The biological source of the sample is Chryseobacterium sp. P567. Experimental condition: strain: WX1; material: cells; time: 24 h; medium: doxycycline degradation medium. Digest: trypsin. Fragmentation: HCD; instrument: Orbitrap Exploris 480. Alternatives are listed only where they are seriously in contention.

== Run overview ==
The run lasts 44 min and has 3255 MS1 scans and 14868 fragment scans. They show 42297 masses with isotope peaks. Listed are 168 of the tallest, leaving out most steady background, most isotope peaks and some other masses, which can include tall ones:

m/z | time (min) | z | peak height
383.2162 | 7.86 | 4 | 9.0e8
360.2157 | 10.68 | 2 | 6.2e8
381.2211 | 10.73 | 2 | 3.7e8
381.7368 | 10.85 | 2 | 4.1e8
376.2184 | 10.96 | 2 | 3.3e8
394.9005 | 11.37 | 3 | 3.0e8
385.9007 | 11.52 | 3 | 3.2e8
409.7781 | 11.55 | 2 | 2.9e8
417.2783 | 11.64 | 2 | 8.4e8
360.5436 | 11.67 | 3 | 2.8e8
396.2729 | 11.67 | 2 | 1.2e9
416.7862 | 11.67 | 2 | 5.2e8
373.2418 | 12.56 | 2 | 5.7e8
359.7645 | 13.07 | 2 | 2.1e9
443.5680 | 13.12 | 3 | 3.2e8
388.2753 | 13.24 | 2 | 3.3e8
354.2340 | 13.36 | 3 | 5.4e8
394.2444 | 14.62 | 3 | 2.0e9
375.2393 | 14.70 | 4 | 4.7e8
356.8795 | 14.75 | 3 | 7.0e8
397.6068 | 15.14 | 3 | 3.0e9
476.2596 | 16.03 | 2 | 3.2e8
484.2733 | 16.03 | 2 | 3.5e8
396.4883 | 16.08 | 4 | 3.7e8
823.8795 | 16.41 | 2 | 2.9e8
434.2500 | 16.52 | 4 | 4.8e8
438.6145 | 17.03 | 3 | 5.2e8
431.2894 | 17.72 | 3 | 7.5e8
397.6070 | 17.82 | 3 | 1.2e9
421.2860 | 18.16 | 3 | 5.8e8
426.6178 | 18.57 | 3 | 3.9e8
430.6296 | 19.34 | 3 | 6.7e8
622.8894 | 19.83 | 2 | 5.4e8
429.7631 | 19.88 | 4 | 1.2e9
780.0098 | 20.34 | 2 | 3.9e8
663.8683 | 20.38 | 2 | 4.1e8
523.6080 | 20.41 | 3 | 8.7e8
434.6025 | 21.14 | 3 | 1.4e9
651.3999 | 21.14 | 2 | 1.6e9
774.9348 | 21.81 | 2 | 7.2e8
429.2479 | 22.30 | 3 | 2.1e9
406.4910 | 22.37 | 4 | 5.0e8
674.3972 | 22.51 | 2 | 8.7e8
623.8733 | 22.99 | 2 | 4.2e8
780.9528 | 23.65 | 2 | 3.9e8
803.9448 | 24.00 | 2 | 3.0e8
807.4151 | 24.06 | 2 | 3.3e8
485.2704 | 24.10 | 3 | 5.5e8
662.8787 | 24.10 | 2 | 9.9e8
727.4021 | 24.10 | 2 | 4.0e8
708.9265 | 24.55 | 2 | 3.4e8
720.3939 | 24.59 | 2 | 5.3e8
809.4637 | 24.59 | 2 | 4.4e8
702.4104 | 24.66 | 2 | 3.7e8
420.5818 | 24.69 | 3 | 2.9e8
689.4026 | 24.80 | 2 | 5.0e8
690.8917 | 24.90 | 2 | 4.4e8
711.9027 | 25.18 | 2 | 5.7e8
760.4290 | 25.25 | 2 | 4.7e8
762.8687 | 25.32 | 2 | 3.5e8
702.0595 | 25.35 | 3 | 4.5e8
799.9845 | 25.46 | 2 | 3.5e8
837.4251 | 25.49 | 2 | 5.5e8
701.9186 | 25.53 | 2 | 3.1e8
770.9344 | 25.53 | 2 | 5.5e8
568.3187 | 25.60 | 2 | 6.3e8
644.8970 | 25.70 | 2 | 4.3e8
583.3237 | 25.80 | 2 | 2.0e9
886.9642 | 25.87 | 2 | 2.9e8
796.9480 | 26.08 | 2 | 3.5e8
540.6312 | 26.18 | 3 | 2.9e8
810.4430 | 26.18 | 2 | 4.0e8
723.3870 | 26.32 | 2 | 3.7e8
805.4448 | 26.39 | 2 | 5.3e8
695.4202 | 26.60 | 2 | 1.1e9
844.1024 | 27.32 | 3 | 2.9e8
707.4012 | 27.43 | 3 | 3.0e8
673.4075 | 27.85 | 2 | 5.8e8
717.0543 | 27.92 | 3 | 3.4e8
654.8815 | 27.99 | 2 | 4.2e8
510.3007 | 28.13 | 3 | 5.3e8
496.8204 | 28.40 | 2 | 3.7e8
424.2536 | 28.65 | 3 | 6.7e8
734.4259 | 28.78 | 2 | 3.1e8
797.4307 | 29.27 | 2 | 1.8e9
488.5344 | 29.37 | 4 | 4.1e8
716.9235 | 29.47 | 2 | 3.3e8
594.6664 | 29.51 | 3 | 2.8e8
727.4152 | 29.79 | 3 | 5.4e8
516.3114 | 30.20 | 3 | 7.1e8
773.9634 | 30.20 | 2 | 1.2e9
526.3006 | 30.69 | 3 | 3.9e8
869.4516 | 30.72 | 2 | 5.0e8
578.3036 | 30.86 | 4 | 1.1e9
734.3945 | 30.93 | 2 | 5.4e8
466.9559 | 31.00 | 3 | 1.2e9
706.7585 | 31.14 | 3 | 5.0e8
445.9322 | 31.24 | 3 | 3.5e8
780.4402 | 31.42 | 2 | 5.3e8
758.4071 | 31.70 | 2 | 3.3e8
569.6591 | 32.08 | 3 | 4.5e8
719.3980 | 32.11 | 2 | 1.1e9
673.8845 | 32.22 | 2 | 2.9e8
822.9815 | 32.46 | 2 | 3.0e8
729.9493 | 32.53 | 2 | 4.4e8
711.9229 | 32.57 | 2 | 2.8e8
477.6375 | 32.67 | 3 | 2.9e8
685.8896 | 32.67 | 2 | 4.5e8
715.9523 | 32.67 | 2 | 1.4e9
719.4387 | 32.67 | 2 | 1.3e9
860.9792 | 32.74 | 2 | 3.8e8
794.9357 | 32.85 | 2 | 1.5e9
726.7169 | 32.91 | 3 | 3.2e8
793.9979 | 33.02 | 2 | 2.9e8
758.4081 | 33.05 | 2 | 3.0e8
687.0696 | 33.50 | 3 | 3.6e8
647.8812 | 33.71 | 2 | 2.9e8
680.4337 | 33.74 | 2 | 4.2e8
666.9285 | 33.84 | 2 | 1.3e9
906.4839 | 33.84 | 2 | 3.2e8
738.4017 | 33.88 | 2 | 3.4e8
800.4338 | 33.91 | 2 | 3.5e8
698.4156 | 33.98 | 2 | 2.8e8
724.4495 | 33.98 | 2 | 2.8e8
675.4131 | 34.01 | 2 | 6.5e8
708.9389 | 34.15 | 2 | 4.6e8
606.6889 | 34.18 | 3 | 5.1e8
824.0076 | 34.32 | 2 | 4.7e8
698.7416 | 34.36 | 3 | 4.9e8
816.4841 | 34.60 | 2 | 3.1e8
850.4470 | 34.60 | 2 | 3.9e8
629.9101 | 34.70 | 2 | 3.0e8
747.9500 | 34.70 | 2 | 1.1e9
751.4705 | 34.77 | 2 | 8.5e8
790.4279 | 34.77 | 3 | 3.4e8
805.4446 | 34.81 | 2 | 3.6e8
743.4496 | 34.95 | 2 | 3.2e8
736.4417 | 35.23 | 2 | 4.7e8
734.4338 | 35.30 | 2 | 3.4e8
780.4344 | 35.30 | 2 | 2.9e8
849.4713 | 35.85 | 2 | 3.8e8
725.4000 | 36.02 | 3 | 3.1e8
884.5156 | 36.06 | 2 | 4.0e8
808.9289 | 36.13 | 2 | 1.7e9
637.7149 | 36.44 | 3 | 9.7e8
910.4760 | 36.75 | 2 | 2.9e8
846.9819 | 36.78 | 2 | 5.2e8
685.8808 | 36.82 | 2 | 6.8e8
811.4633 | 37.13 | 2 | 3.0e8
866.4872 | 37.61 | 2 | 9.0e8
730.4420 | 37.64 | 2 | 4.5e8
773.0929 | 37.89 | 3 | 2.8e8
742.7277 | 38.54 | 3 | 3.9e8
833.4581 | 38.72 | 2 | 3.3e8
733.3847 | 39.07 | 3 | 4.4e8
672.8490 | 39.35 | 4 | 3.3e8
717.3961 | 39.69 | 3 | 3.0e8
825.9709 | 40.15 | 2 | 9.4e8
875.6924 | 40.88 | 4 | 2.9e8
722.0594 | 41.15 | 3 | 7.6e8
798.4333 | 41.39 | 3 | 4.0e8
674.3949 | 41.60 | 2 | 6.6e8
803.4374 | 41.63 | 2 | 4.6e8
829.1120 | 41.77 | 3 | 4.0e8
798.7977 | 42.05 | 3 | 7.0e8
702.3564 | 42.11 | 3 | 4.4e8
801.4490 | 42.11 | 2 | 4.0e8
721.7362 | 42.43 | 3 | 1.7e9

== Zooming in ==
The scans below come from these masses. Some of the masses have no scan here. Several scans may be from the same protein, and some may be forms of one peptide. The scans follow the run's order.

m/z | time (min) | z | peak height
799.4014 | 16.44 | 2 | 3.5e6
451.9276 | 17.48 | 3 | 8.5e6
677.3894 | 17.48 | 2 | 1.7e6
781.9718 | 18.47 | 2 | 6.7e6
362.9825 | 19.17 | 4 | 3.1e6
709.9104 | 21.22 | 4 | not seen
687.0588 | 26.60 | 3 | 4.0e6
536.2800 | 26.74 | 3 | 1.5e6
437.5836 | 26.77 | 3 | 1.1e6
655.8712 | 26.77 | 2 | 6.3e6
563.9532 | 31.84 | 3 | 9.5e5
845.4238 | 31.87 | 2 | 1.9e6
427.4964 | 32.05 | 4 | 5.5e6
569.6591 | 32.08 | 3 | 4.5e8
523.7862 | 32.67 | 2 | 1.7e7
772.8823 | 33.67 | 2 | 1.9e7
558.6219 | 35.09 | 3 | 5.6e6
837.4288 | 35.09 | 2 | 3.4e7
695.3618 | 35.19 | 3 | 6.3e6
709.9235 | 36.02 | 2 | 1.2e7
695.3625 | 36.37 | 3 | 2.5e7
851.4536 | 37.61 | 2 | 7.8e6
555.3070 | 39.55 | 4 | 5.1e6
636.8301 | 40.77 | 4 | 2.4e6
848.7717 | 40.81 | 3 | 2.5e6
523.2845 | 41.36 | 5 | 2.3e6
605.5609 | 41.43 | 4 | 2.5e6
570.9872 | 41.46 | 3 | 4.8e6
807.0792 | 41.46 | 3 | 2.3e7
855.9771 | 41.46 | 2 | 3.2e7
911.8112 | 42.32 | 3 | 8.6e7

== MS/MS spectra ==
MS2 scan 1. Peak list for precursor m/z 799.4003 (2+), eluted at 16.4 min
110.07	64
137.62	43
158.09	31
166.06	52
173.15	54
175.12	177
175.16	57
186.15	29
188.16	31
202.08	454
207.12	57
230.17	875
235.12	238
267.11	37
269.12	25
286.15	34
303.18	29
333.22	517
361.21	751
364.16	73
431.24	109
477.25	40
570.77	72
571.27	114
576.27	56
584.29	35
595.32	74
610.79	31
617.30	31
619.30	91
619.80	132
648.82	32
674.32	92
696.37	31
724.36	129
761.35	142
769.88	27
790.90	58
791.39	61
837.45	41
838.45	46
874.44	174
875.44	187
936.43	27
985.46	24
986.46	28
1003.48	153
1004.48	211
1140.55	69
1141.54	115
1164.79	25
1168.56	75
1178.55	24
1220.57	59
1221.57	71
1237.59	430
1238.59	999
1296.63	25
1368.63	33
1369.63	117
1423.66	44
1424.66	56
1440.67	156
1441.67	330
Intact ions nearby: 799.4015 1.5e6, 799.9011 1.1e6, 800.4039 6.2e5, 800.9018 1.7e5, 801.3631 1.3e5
Annotated peaks:
| m/z | ion |
|---|---|
| 175.12 | y1 |
| 303.18 | y2 |
| 431.24 | y3 |
| 617.30 | y5 |
| 674.32 | y6 |
| 761.35 | y7 |
| 874.44 | y8 |
| 1003.48 | y9 |
| 1140.55 | y10 |
| 570.77 | y10^2+ |
| 1237.59 | y11 |
| 619.30 | y11^2+ |
| 361.21 | b1 |
| 595.32 | b3 |
| 724.36 | b4 |
| 837.45 | b5 |
| 584.29 | b9^2+ |
| 158.09 | y1-NH3 |
| 286.15 | y2-NH3 |
| 1220.57 | y11-NH3 |
| 333.22 | a1 |
| 696.37 | a4 |
| 207.12 | int. PH-CO |
| 235.12 | int. PH |
| 267.11 | int. HE |
| 364.16 | int. PHE |
| 477.25 | int. PHEL |
| 110.07 | imm H |
| 230.17 | cleaved tag |
| 619.80 | y11^2+ iso1 |
| 875.44 | y8 iso1 |
| 1221.57 | y11-NH3 iso1 |
Candidate: [+229.1629]-MPHELSGGEQQR - high, 99%

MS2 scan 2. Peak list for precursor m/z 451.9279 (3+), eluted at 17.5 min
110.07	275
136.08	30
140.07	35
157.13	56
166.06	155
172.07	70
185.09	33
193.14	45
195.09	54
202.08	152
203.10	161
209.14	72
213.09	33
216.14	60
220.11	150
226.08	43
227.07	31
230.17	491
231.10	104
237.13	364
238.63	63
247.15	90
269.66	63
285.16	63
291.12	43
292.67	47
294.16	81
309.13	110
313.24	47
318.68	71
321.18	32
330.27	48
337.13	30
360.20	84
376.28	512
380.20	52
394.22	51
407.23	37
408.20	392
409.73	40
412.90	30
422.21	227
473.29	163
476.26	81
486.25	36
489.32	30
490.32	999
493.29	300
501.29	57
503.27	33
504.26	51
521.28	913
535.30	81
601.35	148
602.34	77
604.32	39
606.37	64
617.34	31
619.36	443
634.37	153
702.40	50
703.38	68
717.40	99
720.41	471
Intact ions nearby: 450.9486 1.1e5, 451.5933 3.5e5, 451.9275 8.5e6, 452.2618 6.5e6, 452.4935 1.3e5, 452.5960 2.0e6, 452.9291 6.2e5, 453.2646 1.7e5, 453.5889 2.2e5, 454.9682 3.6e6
Annotated peaks:
| m/z | ion |
|---|---|
| 376.28 | y1 |
| 490.32 | y2 |
| 619.36 | y3 |
| 720.41 | y4 |
| 237.13 | b2 |
| 294.16 | b3 |
| 408.20 | b4 |
| 521.28 | b5 |
| 634.37 | b6 |
| 473.29 | y2-NH3 |
| 601.35 | y3-H2O |
| 602.34 | y3-NH3 |
| 702.40 | y4-H2O |
| 703.38 | y4-NH3 |
| 503.27 | b5-H2O |
| 504.26 | b5-NH3 |
| 617.34 | b6-NH3 |
| 717.40 | b7-H2O |
| 209.14 | a2 |
| 380.20 | a4 |
| 493.29 | a5 |
| 606.37 | a6 |
| 172.07 | int. GN |
| 195.09 | int. HG |
| 203.10 | int. TE-CO |
| 213.09 | int. TE-H2O |
| 231.10 | int. TE |
| 285.16 | int. GNL |
| 309.13 | int. HGN |
| 422.21 | int. HGNL |
| 110.07 | imm H |
| 230.17 | cleaved tag |
Candidate: VHGNLLTENK[+229.1629] - high, 99%

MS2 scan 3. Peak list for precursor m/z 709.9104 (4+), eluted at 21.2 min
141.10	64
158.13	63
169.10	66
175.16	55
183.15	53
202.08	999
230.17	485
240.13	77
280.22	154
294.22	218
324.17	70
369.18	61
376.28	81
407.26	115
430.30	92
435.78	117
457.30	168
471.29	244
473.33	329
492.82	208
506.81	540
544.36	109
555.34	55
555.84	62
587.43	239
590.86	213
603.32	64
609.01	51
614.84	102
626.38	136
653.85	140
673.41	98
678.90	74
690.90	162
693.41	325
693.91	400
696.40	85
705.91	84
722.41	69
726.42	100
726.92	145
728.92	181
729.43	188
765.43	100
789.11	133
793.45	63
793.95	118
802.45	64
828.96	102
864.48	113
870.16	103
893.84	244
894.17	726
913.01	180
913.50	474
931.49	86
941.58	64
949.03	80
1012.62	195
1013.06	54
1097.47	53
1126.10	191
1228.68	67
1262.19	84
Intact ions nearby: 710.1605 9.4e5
Annotated peaks:
| m/z | ion |
|---|---|
| 376.28 | y1 |
| 473.33 | y2 |
| 544.36 | y3 |
| 673.41 | y4 |
| 802.45 | y5 |
| 931.49 | y6 |
| 693.41 | y8^2+ |
| 728.92 | y9^2+ |
| 793.45 | y10^2+ |
| 828.96 | y11^2+ |
| 864.48 | y12^2+ |
| 913.01 | y13^2+ |
| 609.01 | y13^3+ |
| 587.43 | b1 |
| 294.22 | b1^2+ |
| 407.26 | b3^2+ |
| 435.78 | b4^2+ |
| 941.58 | b5 |
| 471.29 | b5^2+ |
| 1012.62 | b6 |
| 506.81 | b6^2+ |
| 555.34 | b7^2+ |
| 590.86 | b8^2+ |
| 626.38 | b9^2+ |
| 690.90 | b10^2+ |
| 726.42 | b11^2+ |
| 240.13 | int. AAP |
| 369.18 | int. PAAE |
| 230.17 | cleaved tag |
| 555.84 | b7^2+ iso1 |
| 693.91 | y8^2+ iso1 |
| 726.92 | b11^2+ iso1 |
| 729.43 | y9^2+ iso1 |
| 793.95 | y10^2+ iso1 |
Candidate: [+229.1629]-K[+229.1629]PEGAAPAAEAPK[+229.1629]Q[+0.9840]EEAPK[+229.1629] - high, 99%

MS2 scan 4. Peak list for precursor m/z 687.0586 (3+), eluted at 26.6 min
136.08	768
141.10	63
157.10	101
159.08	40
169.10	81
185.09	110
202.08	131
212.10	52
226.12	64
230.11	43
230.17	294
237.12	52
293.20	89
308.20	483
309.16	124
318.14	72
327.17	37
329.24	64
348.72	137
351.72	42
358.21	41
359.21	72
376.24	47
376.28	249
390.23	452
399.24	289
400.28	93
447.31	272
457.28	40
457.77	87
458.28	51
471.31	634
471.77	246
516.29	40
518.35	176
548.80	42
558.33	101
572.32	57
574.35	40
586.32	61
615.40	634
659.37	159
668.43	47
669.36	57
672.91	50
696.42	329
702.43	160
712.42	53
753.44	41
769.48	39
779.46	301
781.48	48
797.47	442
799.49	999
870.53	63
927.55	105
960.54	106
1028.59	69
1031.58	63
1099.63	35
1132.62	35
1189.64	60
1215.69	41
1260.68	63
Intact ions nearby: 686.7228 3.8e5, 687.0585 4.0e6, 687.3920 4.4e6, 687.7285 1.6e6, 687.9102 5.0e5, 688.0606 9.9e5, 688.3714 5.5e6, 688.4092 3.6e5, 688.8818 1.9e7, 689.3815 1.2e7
Annotated peaks:
| m/z | ion |
|---|---|
| 376.28 | y1 |
| 447.31 | y2 |
| 518.35 | y3 |
| 615.40 | y4 |
| 308.20 | y4^2+ |
| 702.43 | y5 |
| 351.72 | y5^2+ |
| 799.49 | y6 |
| 870.53 | y7 |
| 927.55 | y8 |
| 1028.59 | y9 |
| 1099.63 | y10 |
| 329.24 | b1 |
| 400.28 | b2 |
| 471.31 | b3 |
| 696.42 | b5 |
| 797.47 | b6 |
| 960.54 | b7 |
| 1031.58 | b8 |
| 1132.62 | b9 |
| 1189.64 | b10 |
| 1260.68 | b11 |
| 781.48 | y6-H2O |
| 779.46 | b6-H2O |
| 668.43 | a5 |
| 769.48 | a6 |
| 141.10 | int. AP-CO |
| 157.10 | int. PS-CO |
| 159.08 | int. TG |
| 169.10 | int. AP |
| 185.09 | int. PS |
| 212.10 | int. QT-H2O |
| 226.12 | int. PQ |
| 230.11 | int. QT |
| 309.16 | int. PQT-H2O |
| 327.17 | int. PQT |
| 136.08 | imm Y |
| 230.17 | cleaved tag |
Candidate: [+229.1629]-VAAPQTYATGAPSPAAK[+229.1629] - high, 99%

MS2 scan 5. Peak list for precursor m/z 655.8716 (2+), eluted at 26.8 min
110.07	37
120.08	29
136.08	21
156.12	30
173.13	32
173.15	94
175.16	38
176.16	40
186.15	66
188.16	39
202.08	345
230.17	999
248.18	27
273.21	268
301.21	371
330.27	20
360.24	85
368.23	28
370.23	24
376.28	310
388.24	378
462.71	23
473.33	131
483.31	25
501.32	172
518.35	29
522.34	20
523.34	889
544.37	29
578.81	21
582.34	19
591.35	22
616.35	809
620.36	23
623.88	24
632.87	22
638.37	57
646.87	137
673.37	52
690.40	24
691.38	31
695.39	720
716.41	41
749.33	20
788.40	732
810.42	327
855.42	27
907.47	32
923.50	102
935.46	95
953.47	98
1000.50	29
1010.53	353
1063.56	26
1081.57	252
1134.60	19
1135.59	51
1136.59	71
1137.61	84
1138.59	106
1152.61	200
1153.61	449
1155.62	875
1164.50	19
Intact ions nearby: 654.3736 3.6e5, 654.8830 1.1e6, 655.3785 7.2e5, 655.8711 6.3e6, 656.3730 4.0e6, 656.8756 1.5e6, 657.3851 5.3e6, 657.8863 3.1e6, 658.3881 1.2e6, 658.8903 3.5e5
Annotated peaks:
| m/z | ion |
|---|---|
| 376.28 | y1 |
| 523.34 | y2 |
| 638.37 | y3 |
| 695.39 | y4 |
| 810.42 | y5 |
| 923.50 | y6 |
| 1010.53 | y7 |
| 301.21 | b1 |
| 388.24 | b2 |
| 501.32 | b3 |
| 616.35 | b4 |
| 673.37 | b5 |
| 788.40 | b6 |
| 935.46 | b7 |
| 620.36 | y3-H2O |
| 370.23 | b2-H2O |
| 483.31 | b3-H2O |
| 273.21 | a1 |
| 360.24 | a2 |
| 473.33 | a3 |
| 907.47 | a7 |
| 646.87 | precursor-H2O^2+ |
| 120.08 | imm F |
| 230.17 | cleaved tag |
Candidate: [+229.1629]-ASIDGDFK[+229.1629] - high, 99%

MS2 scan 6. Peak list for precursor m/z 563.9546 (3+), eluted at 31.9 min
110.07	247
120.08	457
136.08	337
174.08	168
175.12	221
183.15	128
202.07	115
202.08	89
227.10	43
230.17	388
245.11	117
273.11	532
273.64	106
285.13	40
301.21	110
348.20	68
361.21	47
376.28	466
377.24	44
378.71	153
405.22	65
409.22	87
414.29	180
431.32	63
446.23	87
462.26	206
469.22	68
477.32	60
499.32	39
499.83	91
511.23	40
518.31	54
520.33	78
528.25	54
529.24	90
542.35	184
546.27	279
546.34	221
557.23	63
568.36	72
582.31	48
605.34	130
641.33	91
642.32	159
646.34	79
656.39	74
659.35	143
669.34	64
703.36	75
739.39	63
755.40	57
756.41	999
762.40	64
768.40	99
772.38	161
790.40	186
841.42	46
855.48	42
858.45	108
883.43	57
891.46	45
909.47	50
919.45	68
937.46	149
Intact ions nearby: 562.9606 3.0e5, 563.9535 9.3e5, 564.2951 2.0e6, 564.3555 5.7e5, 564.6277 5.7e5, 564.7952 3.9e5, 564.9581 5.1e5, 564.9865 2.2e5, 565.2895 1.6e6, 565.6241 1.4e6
Annotated peaks:
| m/z | ion |
|---|---|
| 175.12 | y1 |
| 469.22 | y3 |
| 582.31 | y4 |
| 669.34 | y5 |
| 301.21 | b1 |
| 414.29 | b2 |
| 542.35 | b3 |
| 656.39 | b4 |
| 858.45 | b6 |
| 405.22 | y3-CH4SO |
| 518.31 | y4-CH4SO |
| 605.34 | y5-CH4SO |
| 768.40 | y6-CH4SO |
| 883.43 | y7-CH4SO |
| 841.42 | b6-NH3 |
| 120.08 | imm F |
| 136.08 | imm Y |
| 230.17 | cleaved tag |
Candidate: [+229.1629]-ALQNSDYSLFM[+15.9949]R - high, 99%

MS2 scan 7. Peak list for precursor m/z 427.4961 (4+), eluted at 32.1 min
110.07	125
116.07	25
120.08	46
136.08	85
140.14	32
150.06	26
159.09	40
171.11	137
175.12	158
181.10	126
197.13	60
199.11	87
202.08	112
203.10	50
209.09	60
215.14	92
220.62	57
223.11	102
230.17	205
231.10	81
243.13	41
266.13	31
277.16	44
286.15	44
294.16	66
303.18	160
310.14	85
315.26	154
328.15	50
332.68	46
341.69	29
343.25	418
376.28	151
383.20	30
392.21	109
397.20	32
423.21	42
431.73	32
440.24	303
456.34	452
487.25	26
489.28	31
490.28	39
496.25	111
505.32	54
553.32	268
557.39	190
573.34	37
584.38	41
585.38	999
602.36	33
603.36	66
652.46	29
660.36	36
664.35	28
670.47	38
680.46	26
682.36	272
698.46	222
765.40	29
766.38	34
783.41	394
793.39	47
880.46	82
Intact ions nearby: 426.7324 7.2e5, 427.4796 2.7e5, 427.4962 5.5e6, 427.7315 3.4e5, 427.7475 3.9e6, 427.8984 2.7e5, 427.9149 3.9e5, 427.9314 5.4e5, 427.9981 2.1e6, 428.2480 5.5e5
Annotated peaks:
| m/z | ion |
|---|---|
| 175.12 | y1 |
| 303.18 | y2 |
| 440.24 | y3 |
| 220.62 | y3^2+ |
| 553.32 | y4 |
| 277.16 | y4^2+ |
| 682.36 | y5 |
| 341.69 | y5^2+ |
| 783.41 | y6 |
| 392.21 | y6^2+ |
| 880.46 | y7 |
| 294.16 | y7^3+ |
| 343.25 | b1 |
| 456.34 | b2 |
| 585.38 | b3 |
| 698.46 | b4 |
| 286.15 | y2-NH3 |
| 423.21 | y3-NH3 |
| 664.35 | y5-H2O |
| 332.68 | y5-H2O^2+ |
| 765.40 | y6-H2O |
| 766.38 | y6-NH3 |
| 383.20 | y6-H2O^2+ |
| 431.73 | y7-H2O^2+ |
| 496.25 | y8-H2O^2+ |
| 680.46 | b4-H2O |
| 315.26 | a1 |
| 557.39 | a3 |
| 670.47 | a4 |
| 171.11 | int. PT-CO |
| 181.10 | int. PT-H2O |
| 199.11 | int. PT |
| 203.10 | int. TE-CO |
| 215.14 | int. LE-CO |
| 231.10 | int. TE |
| 243.13 | int. LE |
| 266.13 | int. HQ |
| 310.14 | int. EPT-H2O |
| 328.15 | int. EPT |
| 110.07 | imm H |
| 230.17 | cleaved tag |
Candidate: [+229.1629]-ILEIEPTELHQR - high, 99%

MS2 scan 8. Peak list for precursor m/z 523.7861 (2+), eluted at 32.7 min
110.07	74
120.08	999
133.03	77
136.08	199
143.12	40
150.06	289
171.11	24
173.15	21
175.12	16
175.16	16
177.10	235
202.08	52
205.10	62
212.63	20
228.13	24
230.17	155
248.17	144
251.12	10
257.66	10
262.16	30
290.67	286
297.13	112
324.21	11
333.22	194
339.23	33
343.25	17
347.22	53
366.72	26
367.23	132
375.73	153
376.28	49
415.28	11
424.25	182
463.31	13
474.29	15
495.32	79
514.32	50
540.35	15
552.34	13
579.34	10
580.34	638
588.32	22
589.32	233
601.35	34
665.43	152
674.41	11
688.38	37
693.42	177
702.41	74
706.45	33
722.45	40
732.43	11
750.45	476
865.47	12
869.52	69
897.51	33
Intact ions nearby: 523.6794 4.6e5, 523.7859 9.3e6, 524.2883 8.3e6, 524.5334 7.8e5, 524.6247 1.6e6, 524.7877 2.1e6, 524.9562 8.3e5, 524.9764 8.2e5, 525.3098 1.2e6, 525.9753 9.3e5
Annotated peaks:
| m/z | ion |
|---|---|
| 150.06 | y1 |
| 297.13 | y2 |
| 367.23 | b1 |
| 424.25 | b2 |
| 580.34 | b4 |
| 290.67 | b4^2+ |
| 693.42 | b5 |
| 347.22 | b5^2+ |
| 750.45 | b6 |
| 375.73 | b6^2+ |
| 897.51 | b7 |
| 732.43 | b6-H2O |
| 366.72 | b6-H2O^2+ |
| 339.23 | a1 |
| 495.32 | a3 |
| 552.34 | a4 |
| 665.43 | a5 |
| 722.45 | a6 |
| 869.52 | a7 |
| 143.12 | int. GL-CO |
| 171.11 | int. GL |
| 177.10 | int. GF-CO |
| 205.10 | int. GF |
| 228.13 | int. GLG |
| 110.07 | imm H |
| 120.08 | imm F |
| 230.17 | cleaved tag |
Candidate: [+229.1629]-HGVGLGFM - high, 98%

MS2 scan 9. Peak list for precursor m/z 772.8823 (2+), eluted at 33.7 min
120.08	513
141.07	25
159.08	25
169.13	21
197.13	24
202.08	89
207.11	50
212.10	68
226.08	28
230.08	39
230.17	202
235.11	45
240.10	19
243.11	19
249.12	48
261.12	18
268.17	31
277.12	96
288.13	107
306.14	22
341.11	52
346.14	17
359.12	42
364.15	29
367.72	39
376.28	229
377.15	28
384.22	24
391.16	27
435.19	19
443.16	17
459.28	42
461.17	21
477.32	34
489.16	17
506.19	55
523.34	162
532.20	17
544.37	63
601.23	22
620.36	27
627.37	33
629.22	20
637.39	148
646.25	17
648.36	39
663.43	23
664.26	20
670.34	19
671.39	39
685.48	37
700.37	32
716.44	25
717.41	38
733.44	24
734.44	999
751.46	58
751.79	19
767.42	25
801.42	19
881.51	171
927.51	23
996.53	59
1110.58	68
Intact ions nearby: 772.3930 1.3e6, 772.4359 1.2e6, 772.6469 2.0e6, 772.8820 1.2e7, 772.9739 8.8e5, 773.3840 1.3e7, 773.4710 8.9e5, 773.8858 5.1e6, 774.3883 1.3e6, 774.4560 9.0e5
Annotated peaks:
| m/z | ion |
|---|---|
| 376.28 | y1 |
| 523.34 | y2 |
| 637.39 | y3 |
| 734.44 | y4 |
| 881.51 | y5 |
| 996.53 | y6 |
| 1110.58 | y7 |
| 159.08 | b2 |
| 306.14 | b3 |
| 435.19 | b4 |
| 664.26 | b6 |
| 620.36 | y3-NH3 |
| 717.41 | y4-NH3 |
| 141.07 | b2-H2O |
| 288.13 | b3-H2O |
| 532.20 | b5-NH3 |
| 646.25 | b6-H2O |
| 207.11 | int. SF-CO |
| 212.10 | int. PN |
| 230.08 | int. ND |
| 235.11 | int. SF |
| 249.12 | int. FE-CO |
| 277.12 | int. FE |
| 341.11 | int. END-H2O |
| 346.14 | int. SFE-H2O |
| 359.12 | int. END |
| 364.15 | int. SFE |
| 377.15 | int. NDF |
| 391.16 | int. FEN |
| 506.19 | int. FEND |
| 120.08 | imm F |
| 230.17 | cleaved tag |
Candidate: ASFENDFPNFK[+229.1629] - high, 99%

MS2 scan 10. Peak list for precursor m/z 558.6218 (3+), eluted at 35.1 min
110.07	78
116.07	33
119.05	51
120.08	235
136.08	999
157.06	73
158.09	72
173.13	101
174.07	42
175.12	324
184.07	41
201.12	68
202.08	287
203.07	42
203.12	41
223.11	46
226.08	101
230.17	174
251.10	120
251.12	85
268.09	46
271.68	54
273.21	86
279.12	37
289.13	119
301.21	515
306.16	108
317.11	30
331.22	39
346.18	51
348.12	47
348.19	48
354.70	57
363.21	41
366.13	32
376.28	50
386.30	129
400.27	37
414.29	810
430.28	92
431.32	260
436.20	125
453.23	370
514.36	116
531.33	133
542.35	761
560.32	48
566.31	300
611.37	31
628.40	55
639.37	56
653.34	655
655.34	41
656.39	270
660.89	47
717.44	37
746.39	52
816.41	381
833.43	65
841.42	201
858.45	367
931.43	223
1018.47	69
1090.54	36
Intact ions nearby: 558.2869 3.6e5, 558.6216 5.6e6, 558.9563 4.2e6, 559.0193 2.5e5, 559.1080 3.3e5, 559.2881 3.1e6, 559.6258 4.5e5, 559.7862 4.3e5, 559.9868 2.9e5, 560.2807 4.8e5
Relative to scan 6, this peptide measures about 16.00 Da lighter. Shared peaks include that scan's b1, b2, b3, b4, b6 and y1. Shifted by that mass: scan 6's y3 to 453.23, y4 to 566.31, y5 to 653.34.
Annotated peaks:
| m/z | ion |
|---|---|
| 175.12 | y1 |
| 306.16 | y2 |
| 453.23 | y3 |
| 566.31 | y4 |
| 653.34 | y5 |
| 816.41 | y6 |
| 931.43 | y7 |
| 1018.47 | y8 |
| 301.21 | b1 |
| 414.29 | b2 |
| 542.35 | b3 |
| 656.39 | b4 |
| 858.45 | b6 |
| 158.09 | y1-NH3 |
| 289.13 | y2-NH3 |
| 436.20 | y3-NH3 |
| 639.37 | b4-NH3 |
| 841.42 | b6-NH3 |
| 1090.54 | b8-H2O |
| 273.21 | a1 |
| 386.30 | a2 |
| 514.36 | a3 |
| 628.40 | a4 |
| 173.13 | int. SL-CO |
| 201.12 | int. SL |
| 203.07 | int. SD |
| 223.11 | int. YS-CO |
| 251.10 | int. YS |
| 251.12 | int. FM-CO |
| 279.12 | int. FM |
| 317.11 | int. NSD |
| 348.12 | int. SDY-H2O |
| 348.19 | int. SLF |
| 366.13 | int. SDY |
| 120.08 | imm F |
| 136.08 | imm Y |
| 230.17 | cleaved tag |
Candidate: [+229.1629]-ALQNSDYSLFMR - high, 99%

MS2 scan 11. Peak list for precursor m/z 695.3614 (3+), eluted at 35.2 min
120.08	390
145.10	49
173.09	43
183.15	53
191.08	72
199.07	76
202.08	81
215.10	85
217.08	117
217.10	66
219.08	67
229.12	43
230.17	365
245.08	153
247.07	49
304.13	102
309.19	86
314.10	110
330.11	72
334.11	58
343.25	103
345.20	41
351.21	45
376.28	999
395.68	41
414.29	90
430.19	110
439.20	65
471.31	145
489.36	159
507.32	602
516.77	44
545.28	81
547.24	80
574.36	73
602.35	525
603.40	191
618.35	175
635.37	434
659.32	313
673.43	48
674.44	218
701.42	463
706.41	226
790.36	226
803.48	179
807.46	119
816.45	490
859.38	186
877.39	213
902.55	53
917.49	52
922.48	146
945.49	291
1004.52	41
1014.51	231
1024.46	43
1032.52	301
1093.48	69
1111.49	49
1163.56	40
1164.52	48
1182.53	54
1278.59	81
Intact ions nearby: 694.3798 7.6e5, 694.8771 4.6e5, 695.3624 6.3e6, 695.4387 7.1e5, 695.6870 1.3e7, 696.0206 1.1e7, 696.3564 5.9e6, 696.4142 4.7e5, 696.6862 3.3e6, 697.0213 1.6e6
Annotated peaks:
| m/z | ion |
|---|---|
| 376.28 | y1 |
| 489.36 | y2 |
| 603.40 | y3 |
| 674.44 | y4 |
| 803.48 | y5 |
| 902.55 | y6 |
| 345.20 | b1 |
| 545.28 | b3 |
| 659.32 | b4 |
| 790.36 | b5 |
| 877.39 | b6 |
| 1024.46 | b7 |
| 1111.49 | b8 |
| 1182.53 | b9 |
| 859.38 | b6-H2O |
| 1093.48 | b8-H2O |
| 1164.52 | b9-H2O |
| 120.08 | imm F |
| 230.17 | cleaved tag |
Candidate: [+229.1629]-N[+0.9840]AENMSFSAVEANIK[+229.1629] - high, 99%

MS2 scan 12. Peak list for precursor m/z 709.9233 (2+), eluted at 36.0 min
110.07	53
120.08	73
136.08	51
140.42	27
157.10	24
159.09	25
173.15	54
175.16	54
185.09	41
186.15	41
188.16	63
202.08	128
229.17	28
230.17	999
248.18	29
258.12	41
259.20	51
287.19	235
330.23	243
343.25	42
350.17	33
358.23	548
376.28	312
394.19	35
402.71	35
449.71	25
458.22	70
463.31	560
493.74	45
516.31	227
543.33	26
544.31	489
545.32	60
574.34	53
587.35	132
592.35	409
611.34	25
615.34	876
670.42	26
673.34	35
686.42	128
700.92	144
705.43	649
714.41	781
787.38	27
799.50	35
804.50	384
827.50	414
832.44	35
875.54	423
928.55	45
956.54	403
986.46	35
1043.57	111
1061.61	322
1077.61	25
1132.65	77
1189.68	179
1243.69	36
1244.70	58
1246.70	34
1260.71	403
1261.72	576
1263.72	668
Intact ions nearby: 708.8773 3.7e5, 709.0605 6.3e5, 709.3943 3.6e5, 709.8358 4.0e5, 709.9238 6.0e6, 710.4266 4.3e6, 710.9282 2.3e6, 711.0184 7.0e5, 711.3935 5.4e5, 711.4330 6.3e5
Annotated peaks:
| m/z | ion |
|---|---|
| 376.28 | y1 |
| 463.31 | y2 |
| 592.35 | y3 |
| 705.43 | y4 |
| 804.50 | y5 |
| 875.54 | y6 |
| 1061.61 | y7 |
| 1132.65 | y8 |
| 287.19 | b1 |
| 358.23 | b2 |
| 544.31 | b3 |
| 615.34 | b4 |
| 714.41 | b5 |
| 827.50 | b6 |
| 956.54 | b7 |
| 1043.57 | b8 |
| 574.34 | y3-H2O |
| 259.20 | a1 |
| 330.23 | a2 |
| 516.31 | a3 |
| 587.35 | a4 |
| 686.42 | a5 |
| 799.50 | a6 |
| 928.55 | a7 |
| 700.92 | precursor-H2O^2+ |
| 258.12 | int. AW |
| 159.09 | imm W |
| 230.17 | cleaved tag |
Candidate: [+229.1629]-GAWAVLESK[+229.1629] - high, 99%

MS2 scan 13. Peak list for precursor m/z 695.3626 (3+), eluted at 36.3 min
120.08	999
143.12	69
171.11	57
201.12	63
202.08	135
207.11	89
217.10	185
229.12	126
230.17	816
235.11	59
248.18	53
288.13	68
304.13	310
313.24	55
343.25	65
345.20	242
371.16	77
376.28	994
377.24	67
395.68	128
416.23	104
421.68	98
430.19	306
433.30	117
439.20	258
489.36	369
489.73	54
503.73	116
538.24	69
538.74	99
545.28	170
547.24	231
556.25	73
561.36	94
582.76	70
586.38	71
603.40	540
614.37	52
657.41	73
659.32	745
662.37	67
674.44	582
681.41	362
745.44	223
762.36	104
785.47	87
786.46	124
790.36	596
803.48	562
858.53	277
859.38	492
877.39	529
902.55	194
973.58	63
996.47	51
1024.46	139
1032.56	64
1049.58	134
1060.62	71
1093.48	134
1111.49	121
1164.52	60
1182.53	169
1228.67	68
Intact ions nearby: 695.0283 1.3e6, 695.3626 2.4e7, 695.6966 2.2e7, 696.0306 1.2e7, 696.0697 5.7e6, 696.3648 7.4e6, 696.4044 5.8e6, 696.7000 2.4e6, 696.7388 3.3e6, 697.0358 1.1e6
The same precursor as scan 11. Shared peaks include that scan's b8, b9, y1, y2, y3, y4, y5 and y6.
Annotated peaks:
| m/z | ion |
|---|---|
| 376.28 | y1 |
| 489.36 | y2 |
| 603.40 | y3 |
| 674.44 | y4 |
| 803.48 | y5 |
| 902.55 | y6 |
| 973.58 | y7 |
| 1060.62 | y8 |
| 345.20 | b1 |
| 416.23 | b2 |
| 545.28 | b3 |
| 659.32 | b4 |
| 790.36 | b5 |
| 877.39 | b6 |
| 1024.46 | b7 |
| 1111.49 | b8 |
| 1182.53 | b9 |
| 586.38 | y3-NH3 |
| 657.41 | y4-NH3 |
| 785.47 | y5-H2O |
| 786.46 | y5-NH3 |
| 859.38 | b6-H2O |
| 1093.48 | b8-H2O |
| 1164.52 | b9-H2O |
| 762.36 | a5 |
| 996.47 | a7 |
| 143.12 | int. AV-CO |
| 171.11 | int. AV |
| 201.12 | int. VE-CO |
| 207.11 | int. SF-CO |
| 217.10 | int. SF-H2O |
| 229.12 | int. VE |
| 235.11 | int. SF |
| 120.08 | imm F |
| 230.17 | cleaved tag |
Candidate: [+229.1629]-N[+0.9840]AENMSFSAVEANIK[+229.1629] - high, 99%

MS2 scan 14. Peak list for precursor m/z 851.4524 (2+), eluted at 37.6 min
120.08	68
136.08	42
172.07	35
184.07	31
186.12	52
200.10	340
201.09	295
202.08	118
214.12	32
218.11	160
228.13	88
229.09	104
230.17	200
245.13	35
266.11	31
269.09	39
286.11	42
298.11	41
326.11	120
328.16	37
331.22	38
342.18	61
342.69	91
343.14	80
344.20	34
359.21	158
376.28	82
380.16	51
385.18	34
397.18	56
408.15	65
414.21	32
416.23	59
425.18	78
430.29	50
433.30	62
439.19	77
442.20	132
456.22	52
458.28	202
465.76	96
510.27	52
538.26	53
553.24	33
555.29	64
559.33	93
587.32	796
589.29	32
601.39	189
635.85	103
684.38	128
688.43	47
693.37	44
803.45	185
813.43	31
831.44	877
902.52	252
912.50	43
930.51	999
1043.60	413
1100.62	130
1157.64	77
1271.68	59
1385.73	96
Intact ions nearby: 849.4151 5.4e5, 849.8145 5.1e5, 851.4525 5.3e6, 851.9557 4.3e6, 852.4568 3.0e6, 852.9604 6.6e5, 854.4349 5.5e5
Annotated peaks:
| m/z | ion |
|---|---|
| 218.11 | y2 |
| 359.21 | b1 |
| 458.28 | b2 |
| 587.32 | b3 |
| 684.38 | b4 |
| 831.44 | b5 |
| 930.51 | b6 |
| 1043.60 | b7 |
| 1100.62 | b8 |
| 1157.64 | b9 |
| 1271.68 | b10 |
| 1385.73 | b11 |
| 200.10 | y2-H2O |
| 201.09 | y2-NH3 |
| 813.43 | b5-H2O |
| 912.50 | b6-H2O |
| 331.22 | a1 |
| 430.29 | a2 |
| 559.33 | a3 |
| 803.45 | a5 |
| 902.52 | a6 |
| 172.07 | int. GN |
| 186.12 | int. NV-CO |
| 214.12 | int. NV |
| 228.13 | int. VQ |
| 229.09 | int. NN |
| 245.13 | int. PF |
| 286.11 | int. GNN |
| 328.16 | int. NNV |
| 342.18 | int. NVQ |
| 343.14 | int. GGNN |
| 344.20 | int. PFV |
| 385.18 | int. GNNV |
| 456.22 | int. NNVQ |
| 120.08 | imm F |
| 230.17 | cleaved tag |
Candidate: [+229.1629]-EVEPFVLGGNNVQA - high, 99%

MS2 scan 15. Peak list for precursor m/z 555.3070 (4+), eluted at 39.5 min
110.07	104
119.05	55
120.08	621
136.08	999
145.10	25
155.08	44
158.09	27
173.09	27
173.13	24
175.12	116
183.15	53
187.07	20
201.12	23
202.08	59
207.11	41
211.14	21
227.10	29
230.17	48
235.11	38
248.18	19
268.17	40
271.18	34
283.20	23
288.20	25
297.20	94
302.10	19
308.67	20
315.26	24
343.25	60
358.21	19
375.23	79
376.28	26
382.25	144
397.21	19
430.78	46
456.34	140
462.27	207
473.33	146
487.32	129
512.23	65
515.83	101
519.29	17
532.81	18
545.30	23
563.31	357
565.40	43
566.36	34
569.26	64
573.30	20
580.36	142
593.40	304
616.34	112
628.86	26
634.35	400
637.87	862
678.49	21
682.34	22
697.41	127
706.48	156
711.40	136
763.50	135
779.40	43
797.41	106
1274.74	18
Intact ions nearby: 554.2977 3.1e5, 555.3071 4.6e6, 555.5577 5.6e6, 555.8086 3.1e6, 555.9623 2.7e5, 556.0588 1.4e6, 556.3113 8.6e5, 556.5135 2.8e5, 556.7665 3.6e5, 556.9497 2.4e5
Annotated peaks:
| m/z | ion |
|---|---|
| 175.12 | y1 |
| 288.20 | y2 |
| 375.23 | y3 |
| 462.27 | y4 |
| 563.31 | y5 |
| 634.35 | y6 |
| 797.41 | y7 |
| 343.25 | b1 |
| 456.34 | b2 |
| 593.40 | b3 |
| 297.20 | b3^2+ |
| 706.48 | b4 |
| 763.50 | b5 |
| 382.25 | b5^2+ |
| 430.78 | b6^2+ |
| 487.32 | b7^2+ |
| 515.83 | b8^2+ |
| 580.36 | b9^2+ |
| 1274.74 | b10 |
| 637.87 | b10^2+ |
| 711.40 | b11^2+ |
| 158.09 | y1-NH3 |
| 271.18 | y2-NH3 |
| 358.21 | y3-NH3 |
| 545.30 | y5-H2O |
| 616.34 | y6-H2O |
| 308.67 | y6-H2O^2+ |
| 779.40 | y7-H2O |
| 628.86 | b10-H2O^2+ |
| 315.26 | a1 |
| 565.40 | a3 |
| 678.49 | a4 |
| 145.10 | int. AT-CO |
| 155.08 | int. GP |
| 173.09 | int. AT |
| 173.13 | int. SI-CO |
| 183.15 | int. PL-CO |
| 187.07 | int. GE |
| 201.12 | int. SI |
| 207.11 | int. YA-CO |
| 211.14 | int. PL |
| 235.11 | int. YA |
| 268.17 | int. IGP |
| 302.10 | int. GED |
| 397.21 | int. PLGE |
| 512.23 | int. PLGED |
| 110.07 | imm H |
| 120.08 | imm F |
| 136.08 | imm Y |
| 230.17 | cleaved tag |
Candidate: [+229.1629]-IIHIGPLGEDFYATSSIR - high, 99%

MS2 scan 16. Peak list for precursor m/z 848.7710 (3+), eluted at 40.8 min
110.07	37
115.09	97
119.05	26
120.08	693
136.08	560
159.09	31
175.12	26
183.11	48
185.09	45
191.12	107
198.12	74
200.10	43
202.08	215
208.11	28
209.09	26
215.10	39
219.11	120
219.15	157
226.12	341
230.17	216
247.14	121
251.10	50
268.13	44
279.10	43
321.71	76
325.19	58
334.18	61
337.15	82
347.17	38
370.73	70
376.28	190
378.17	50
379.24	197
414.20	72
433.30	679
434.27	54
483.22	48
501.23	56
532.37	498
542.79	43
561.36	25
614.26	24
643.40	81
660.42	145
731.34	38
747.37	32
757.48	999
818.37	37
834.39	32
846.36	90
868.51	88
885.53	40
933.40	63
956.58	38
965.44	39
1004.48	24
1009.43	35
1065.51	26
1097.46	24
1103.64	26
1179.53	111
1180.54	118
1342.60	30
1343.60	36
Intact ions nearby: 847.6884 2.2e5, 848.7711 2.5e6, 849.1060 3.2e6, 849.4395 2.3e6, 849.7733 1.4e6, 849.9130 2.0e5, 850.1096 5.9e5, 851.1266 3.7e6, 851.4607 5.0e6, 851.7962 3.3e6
Annotated peaks:
| m/z | ion |
|---|---|
| 376.28 | y1 |
| 433.30 | y2 |
| 532.37 | y3 |
| 660.42 | y4 |
| 757.48 | y5 |
| 379.24 | y5^2+ |
| 885.53 | y6 |
| 956.58 | y7 |
| 1103.64 | y8 |
| 247.14 | b2 |
| 334.18 | b3 |
| 747.37 | b7 |
| 834.39 | b8 |
| 965.44 | b9 |
| 1179.53 | b11 |
| 1342.60 | b12 |
| 643.40 | y4-NH3 |
| 370.73 | y5-NH3^2+ |
| 868.51 | y6-NH3 |
| 219.15 | a2 |
| 185.09 | int. SP |
| 191.12 | int. FA-CO |
| 198.12 | int. QP-CO |
| 200.10 | int. AQ |
| 215.10 | int. VD |
| 219.11 | int. FA |
| 226.12 | int. QP |
| 251.10 | int. DY-CO |
| 279.10 | int. DY |
| 325.19 | int. PQV |
| 347.17 | int. FAQ |
| 378.17 | int. VDY |
| 414.20 | int. PSTQ |
| 501.23 | int. PSTQS |
| 120.08 | imm F |
| 136.08 | imm Y |
| 230.17 | cleaved tag |
| 1180.54 | b11 iso1 |
| 1343.60 | b12 iso1 |
Candidate: FVSPSTQSMVDYVFAQPQVGK[+229.1629] - high, 99%

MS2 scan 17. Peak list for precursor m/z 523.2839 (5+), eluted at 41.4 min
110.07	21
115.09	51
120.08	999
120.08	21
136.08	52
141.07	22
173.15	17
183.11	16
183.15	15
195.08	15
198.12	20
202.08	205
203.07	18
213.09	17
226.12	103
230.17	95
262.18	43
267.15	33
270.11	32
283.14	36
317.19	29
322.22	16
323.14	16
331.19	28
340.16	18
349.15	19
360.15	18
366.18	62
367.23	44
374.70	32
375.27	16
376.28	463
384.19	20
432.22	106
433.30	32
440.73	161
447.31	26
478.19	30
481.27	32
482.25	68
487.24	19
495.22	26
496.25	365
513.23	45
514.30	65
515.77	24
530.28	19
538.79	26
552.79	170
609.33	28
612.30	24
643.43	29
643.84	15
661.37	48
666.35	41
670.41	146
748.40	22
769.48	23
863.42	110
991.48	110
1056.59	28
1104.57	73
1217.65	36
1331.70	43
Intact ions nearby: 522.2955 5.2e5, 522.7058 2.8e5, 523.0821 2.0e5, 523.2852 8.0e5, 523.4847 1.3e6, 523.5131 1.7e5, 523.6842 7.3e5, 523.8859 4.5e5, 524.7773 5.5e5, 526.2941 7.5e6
Annotated peaks:
| m/z | ion |
|---|---|
| 376.28 | y1 |
| 262.18 | y2^2+ |
| 670.41 | y3 |
| 769.48 | y4 |
| 1056.59 | y7 |
| 367.23 | b1 |
| 514.30 | b2 |
| 661.37 | b3 |
| 331.19 | b3^2+ |
| 748.40 | b4 |
| 374.70 | b4^2+ |
| 863.42 | b5 |
| 432.22 | b5^2+ |
| 991.48 | b6 |
| 496.25 | b6^2+ |
| 1104.57 | b7 |
| 552.79 | b7^2+ |
| 1217.65 | b8 |
| 609.33 | b8^2+ |
| 1331.70 | b9 |
| 666.35 | b9^2+ |
| 487.24 | b6-H2O^2+ |
| 198.12 | int. PQ-CO |
| 203.07 | int. SD |
| 226.12 | int. PQ |
| 283.14 | int. PQG |
| 340.16 | int. NPQ |
| 384.19 | int. PQGT |
| 478.19 | int. FSDQ |
| 513.23 | int. PQGTE |
| 612.30 | int. PQGTEV |
| 110.07 | imm H |
| 120.08 | imm F |
| 230.17 | cleaved tag |
Candidate: [+229.1629]-HFFSDQLINPQGTEVFFK[+229.1629] - high, 99%

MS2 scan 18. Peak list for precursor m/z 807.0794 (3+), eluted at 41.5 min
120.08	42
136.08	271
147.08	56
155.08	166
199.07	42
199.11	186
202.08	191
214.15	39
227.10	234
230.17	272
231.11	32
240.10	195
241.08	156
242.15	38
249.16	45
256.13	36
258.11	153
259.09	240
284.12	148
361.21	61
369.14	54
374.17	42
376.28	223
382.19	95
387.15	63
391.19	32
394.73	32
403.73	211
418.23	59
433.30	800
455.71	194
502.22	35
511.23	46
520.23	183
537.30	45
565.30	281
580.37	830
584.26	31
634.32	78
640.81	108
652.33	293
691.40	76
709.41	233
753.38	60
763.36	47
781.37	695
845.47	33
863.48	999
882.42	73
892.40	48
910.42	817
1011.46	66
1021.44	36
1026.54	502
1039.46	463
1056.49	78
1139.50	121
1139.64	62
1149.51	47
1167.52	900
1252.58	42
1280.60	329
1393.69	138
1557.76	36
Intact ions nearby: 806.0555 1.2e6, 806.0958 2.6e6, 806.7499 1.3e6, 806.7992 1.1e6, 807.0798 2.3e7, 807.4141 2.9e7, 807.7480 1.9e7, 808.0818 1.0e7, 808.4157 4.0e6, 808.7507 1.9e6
Annotated peaks:
| m/z | ion |
|---|---|
| 376.28 | y1 |
| 433.30 | y2 |
| 580.37 | y3 |
| 709.41 | y4 |
| 403.73 | y5^2+ |
| 863.48 | y6 |
| 1026.54 | y7 |
| 1139.64 | y8 |
| 361.21 | b1 |
| 418.23 | b2 |
| 565.30 | b3 |
| 652.33 | b4 |
| 781.37 | b5 |
| 910.42 | b6 |
| 1039.46 | b7 |
| 1167.52 | b8 |
| 1280.60 | b9 |
| 1393.69 | b10 |
| 691.40 | y4-H2O |
| 394.73 | y5-H2O^2+ |
| 845.47 | y6-H2O |
| 634.32 | b4-H2O |
| 763.36 | b5-H2O |
| 892.40 | b6-H2O |
| 1021.44 | b7-H2O |
| 1149.51 | b8-H2O |
| 537.30 | a3 |
| 753.38 | a5 |
| 882.42 | a6 |
| 1011.46 | a7 |
| 155.08 | int. GP |
| 199.11 | int. PE-CO |
| 214.15 | int. QL-CO |
| 227.10 | int. PE |
| 240.10 | int. EQ-H2O |
| 241.08 | int. EE-H2O |
| 242.15 | int. QL |
| 258.11 | int. EQ |
| 259.09 | int. EE |
| 284.12 | int. GPE |
| 369.14 | int. EEQ-H2O |
| 374.17 | int. PEF |
| 387.15 | int. EEQ |
| 120.08 | imm F |
| 136.08 | imm Y |
| 230.17 | cleaved tag |
Candidate: [+229.1629]-MGFSEEEQLLYGPEFGK[+229.1629] - high, 99%

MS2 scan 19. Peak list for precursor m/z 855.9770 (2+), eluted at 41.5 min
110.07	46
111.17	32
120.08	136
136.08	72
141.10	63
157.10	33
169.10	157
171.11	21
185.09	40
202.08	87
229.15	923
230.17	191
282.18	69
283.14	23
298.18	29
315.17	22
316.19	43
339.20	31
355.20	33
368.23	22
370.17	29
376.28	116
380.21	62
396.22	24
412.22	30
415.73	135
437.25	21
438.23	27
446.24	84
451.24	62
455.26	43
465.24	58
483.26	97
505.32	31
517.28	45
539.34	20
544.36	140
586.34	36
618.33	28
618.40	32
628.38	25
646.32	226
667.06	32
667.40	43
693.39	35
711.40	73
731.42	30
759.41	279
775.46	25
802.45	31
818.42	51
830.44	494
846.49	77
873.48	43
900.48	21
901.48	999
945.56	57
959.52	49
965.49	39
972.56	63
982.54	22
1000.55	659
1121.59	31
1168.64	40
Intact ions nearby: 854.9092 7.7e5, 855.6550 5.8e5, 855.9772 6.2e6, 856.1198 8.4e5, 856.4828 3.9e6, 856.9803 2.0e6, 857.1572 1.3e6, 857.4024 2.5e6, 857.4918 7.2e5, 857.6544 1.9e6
Annotated peaks:
| m/z | ion |
|---|---|
| 229.15 | y2 |
| 316.19 | y3 |
| 711.40 | y8 |
| 446.24 | b2 |
| 517.28 | b3 |
| 646.32 | b4 |
| 759.41 | b5 |
| 830.44 | b6 |
| 901.48 | b7 |
| 1000.55 | b8 |
| 1168.64 | b10 |
| 298.18 | y3-H2O |
| 355.20 | y4-H2O |
| 412.22 | y5-H2O |
| 693.39 | y8-H2O |
| 982.54 | b8-H2O |
| 618.33 | a4 |
| 731.42 | a5 |
| 802.45 | a6 |
| 873.48 | a7 |
| 972.56 | a8 |
| 141.10 | int. PA-CO |
| 157.10 | int. SP-CO |
| 169.10 | int. PA |
| 171.11 | int. AV |
| 185.09 | int. SP |
| 282.18 | int. PAL |
| 315.17 | int. LGGS |
| 339.20 | int. AAVP |
| 396.22 | int. PALGG |
| 483.26 | int. PALGGS |
| 230.17 | cleaved tag |
Candidate: [+229.1629]-TDAELAAVPALGGSPL - high, 99%

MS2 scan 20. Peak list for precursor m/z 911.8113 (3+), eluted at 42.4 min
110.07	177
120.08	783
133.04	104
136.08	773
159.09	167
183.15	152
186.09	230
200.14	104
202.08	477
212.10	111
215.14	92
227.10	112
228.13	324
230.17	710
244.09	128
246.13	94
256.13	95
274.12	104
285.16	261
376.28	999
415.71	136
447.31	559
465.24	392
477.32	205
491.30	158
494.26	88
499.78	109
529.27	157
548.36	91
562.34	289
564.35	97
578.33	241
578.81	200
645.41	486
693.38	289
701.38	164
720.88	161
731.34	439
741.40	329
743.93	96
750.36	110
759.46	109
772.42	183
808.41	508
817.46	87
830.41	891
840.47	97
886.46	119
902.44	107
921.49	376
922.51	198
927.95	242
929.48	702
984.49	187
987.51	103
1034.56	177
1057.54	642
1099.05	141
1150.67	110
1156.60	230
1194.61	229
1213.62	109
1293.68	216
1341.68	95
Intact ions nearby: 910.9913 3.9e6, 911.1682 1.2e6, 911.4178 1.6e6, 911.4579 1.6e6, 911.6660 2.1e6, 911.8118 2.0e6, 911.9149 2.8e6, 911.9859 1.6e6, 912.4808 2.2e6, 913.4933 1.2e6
Annotated peaks:
| m/z | ion |
|---|---|
| 376.28 | y1 |
| 447.31 | y2 |
| 562.34 | y3 |
| 693.38 | y4 |
| 808.41 | y5 |
| 921.49 | y6 |
| 1194.61 | y8 |
| 1293.68 | y9 |
| 731.34 | b5 |
| 830.41 | b6 |
| 929.48 | b7 |
| 1057.54 | b8 |
| 1156.60 | b9 |
| 1213.62 | b10 |
| 1341.68 | b11 |
| 186.09 | int. GQ |
| 200.14 | int. VQ-CO |
| 228.13 | int. VQ |
| 246.13 | int. C[+57.0215]L-CO |
| 274.12 | int. C[+57.0215]L |
| 285.16 | int. QVG |
| 133.04 | imm C(cam) |
| 230.17 | cleaved tag |
Candidate: [+229.1629]-AEEGDVVQVGQVVC[+57.0215]LIDMDAK[+229.1629] - high, 99%

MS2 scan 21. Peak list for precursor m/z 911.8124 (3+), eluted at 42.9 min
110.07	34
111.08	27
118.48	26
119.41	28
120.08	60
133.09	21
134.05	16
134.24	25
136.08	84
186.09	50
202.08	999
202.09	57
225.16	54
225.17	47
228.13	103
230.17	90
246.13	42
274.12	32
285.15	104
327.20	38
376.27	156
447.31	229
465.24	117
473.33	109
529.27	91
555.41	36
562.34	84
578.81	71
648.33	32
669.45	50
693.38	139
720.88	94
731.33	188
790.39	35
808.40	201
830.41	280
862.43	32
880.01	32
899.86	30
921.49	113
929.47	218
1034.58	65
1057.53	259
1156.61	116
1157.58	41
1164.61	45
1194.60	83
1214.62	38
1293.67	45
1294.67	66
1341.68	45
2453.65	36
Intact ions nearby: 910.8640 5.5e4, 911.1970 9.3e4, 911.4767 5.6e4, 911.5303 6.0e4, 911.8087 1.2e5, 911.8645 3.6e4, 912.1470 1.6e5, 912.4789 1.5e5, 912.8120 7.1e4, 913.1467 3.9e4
The same precursor as scan 20. Shared peaks include that scan's y1, y2, y3, y4, y5, y6, y8 and y9.
Annotated peaks:
| m/z | ion |
|---|---|
| 376.27 | y1 |
| 447.31 | y2 |
| 562.34 | y3 |
| 693.38 | y4 |
| 808.40 | y5 |
| 921.49 | y6 |
| 1034.58 | y7 |
| 1194.60 | y8 |
| 1293.67 | y9 |
| 731.33 | b5 |
| 830.41 | b6 |
| 929.47 | b7 |
| 1057.53 | b8 |
| 1156.61 | b9 |
| 1341.68 | b11 |
| 790.39 | y5-H2O |
| 186.09 | int. GQ |
| 228.13 | int. VQ |
| 246.13 | int. C[+57.0215]L-CO |
| 274.12 | int. C[+57.0215]L |
| 285.15 | int. QVG |
| 327.20 | int. VVQ |
| 230.17 | cleaved tag |
| 1294.67 | y9 iso1 |
Candidate: [+229.1629]-AEEGDVVQVGQVVC[+57.0215]LIDMDAK[+229.1629] - high, 99%

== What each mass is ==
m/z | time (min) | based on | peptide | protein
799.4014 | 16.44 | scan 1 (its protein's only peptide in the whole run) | [+229.1629]-MPHELSGGEQQR | Cell division ATP-binding protein FtsE (A0AAD1DV90) (rests on one peptide)
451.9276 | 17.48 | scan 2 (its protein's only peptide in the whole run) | VHGNLLTENK[+229.1629] | rdgB (rests on one peptide)
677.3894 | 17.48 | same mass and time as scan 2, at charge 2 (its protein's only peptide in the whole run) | VHGNLLTENK[+229.1629] | rdgB (rests on one peptide)
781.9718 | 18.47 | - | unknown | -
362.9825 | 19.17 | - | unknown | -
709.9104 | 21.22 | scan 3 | [+229.1629]-K[+229.1629]PEGAAPAAEAPK[+229.1629]Q[+0.9840]EEAPK[+229.1629] | odhB
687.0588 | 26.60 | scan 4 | [+229.1629]-VAAPQTYATGAPSPAAK[+229.1629] | odhB
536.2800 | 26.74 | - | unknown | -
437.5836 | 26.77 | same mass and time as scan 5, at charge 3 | [+229.1629]-ASIDGDFK[+229.1629] | odhB
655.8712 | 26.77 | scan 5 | [+229.1629]-ASIDGDFK[+229.1629] | odhB
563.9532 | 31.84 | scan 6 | [+229.1629]-ALQNSDYSLFM[+15.9949]R | GNAT family N-acetyltransferase (A0A411DMJ9)
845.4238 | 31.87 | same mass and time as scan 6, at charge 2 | [+229.1629]-ALQNSDYSLFM[+15.9949]R | GNAT family N-acetyltransferase (A0A411DMJ9)
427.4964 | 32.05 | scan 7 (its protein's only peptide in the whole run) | [+229.1629]-ILEIEPTELHQR | fbp (rests on one peptide)
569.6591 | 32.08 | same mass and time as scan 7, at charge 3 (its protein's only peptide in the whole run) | [+229.1629]-ILEIEPTELHQR | fbp (rests on one peptide)
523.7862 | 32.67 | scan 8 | [+229.1629]-HGVGLGFM | odhB
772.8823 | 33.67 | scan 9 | ASFENDFPNFK[+229.1629] | GNAT family N-acetyltransferase (A0A411DMJ9)
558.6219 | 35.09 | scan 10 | [+229.1629]-ALQNSDYSLFMR | GNAT family N-acetyltransferase (A0A411DMJ9)
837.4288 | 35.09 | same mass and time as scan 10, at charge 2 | [+229.1629]-ALQNSDYSLFMR | GNAT family N-acetyltransferase (A0A411DMJ9)
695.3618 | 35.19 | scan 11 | [+229.1629]-N[+0.9840]AENMSFSAVEANIK[+229.1629] | odhB
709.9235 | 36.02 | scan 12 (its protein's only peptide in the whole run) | [+229.1629]-GAWAVLESK[+229.1629] | Uncharacterized protein (A0A411DL73) (rests on one peptide)
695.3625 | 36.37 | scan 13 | [+229.1629]-N[+0.9840]AENMSFSAVEANIK[+229.1629] | odhB
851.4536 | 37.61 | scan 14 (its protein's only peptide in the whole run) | [+229.1629]-EVEPFVLGGNNVQA | DUF3467 domain-containing protein (A0A1Z3W4W6) (rests on one peptide)
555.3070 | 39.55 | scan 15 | [+229.1629]-IIHIGPLGEDFYATSSIR | GNAT family N-acetyltransferase (A0A411DMJ9)
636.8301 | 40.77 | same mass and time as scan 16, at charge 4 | FVSPSTQSMVDYVFAQPQVGK[+229.1629] | GNAT family N-acetyltransferase (A0A411DMJ9)
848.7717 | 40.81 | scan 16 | FVSPSTQSMVDYVFAQPQVGK[+229.1629] | GNAT family N-acetyltransferase (A0A411DMJ9)
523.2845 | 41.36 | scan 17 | [+229.1629]-HFFSDQLINPQGTEVFFK[+229.1629] | GNAT family N-acetyltransferase (A0A411DMJ9)
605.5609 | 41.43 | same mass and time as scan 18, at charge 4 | [+229.1629]-MGFSEEEQLLYGPEFGK[+229.1629] | GNAT family N-acetyltransferase (A0A411DMJ9)
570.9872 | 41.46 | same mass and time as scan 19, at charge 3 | [+229.1629]-TDAELAAVPALGGSPL | odhB
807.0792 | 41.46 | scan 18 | [+229.1629]-MGFSEEEQLLYGPEFGK[+229.1629] | GNAT family N-acetyltransferase (A0A411DMJ9)
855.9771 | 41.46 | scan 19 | [+229.1629]-TDAELAAVPALGGSPL | odhB
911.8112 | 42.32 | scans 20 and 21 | [+229.1629]-AEEGDVVQVGQVVC[+57.0215]LIDMDAK[+229.1629] | odhB

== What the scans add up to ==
- Scans 3, 4, 5, 8, 11, 13, 19, 20 and 21: 7 peptides of Dihydrolipoyllysine-residue succinyltransferase component of 2-oxoglutarate dehydrogenase complex (odhB, A0A411DL09, Chryseobacterium indologenes). These scans cover residues 61-100, 116-132, 157-172, 232-239, 258-265 and 290-304 of its 417 residues.
- Scans 6, 9, 10, 15, 16, 17 and 18: 6 peptides of GNAT family N-acetyltransferase (EU348_10545, A0A411DMJ9, Chryseobacterium indologenes). These scans cover residues 50-61, 178-194, 268-285, 331-341, 591-608 and 718-738 of its 802 residues.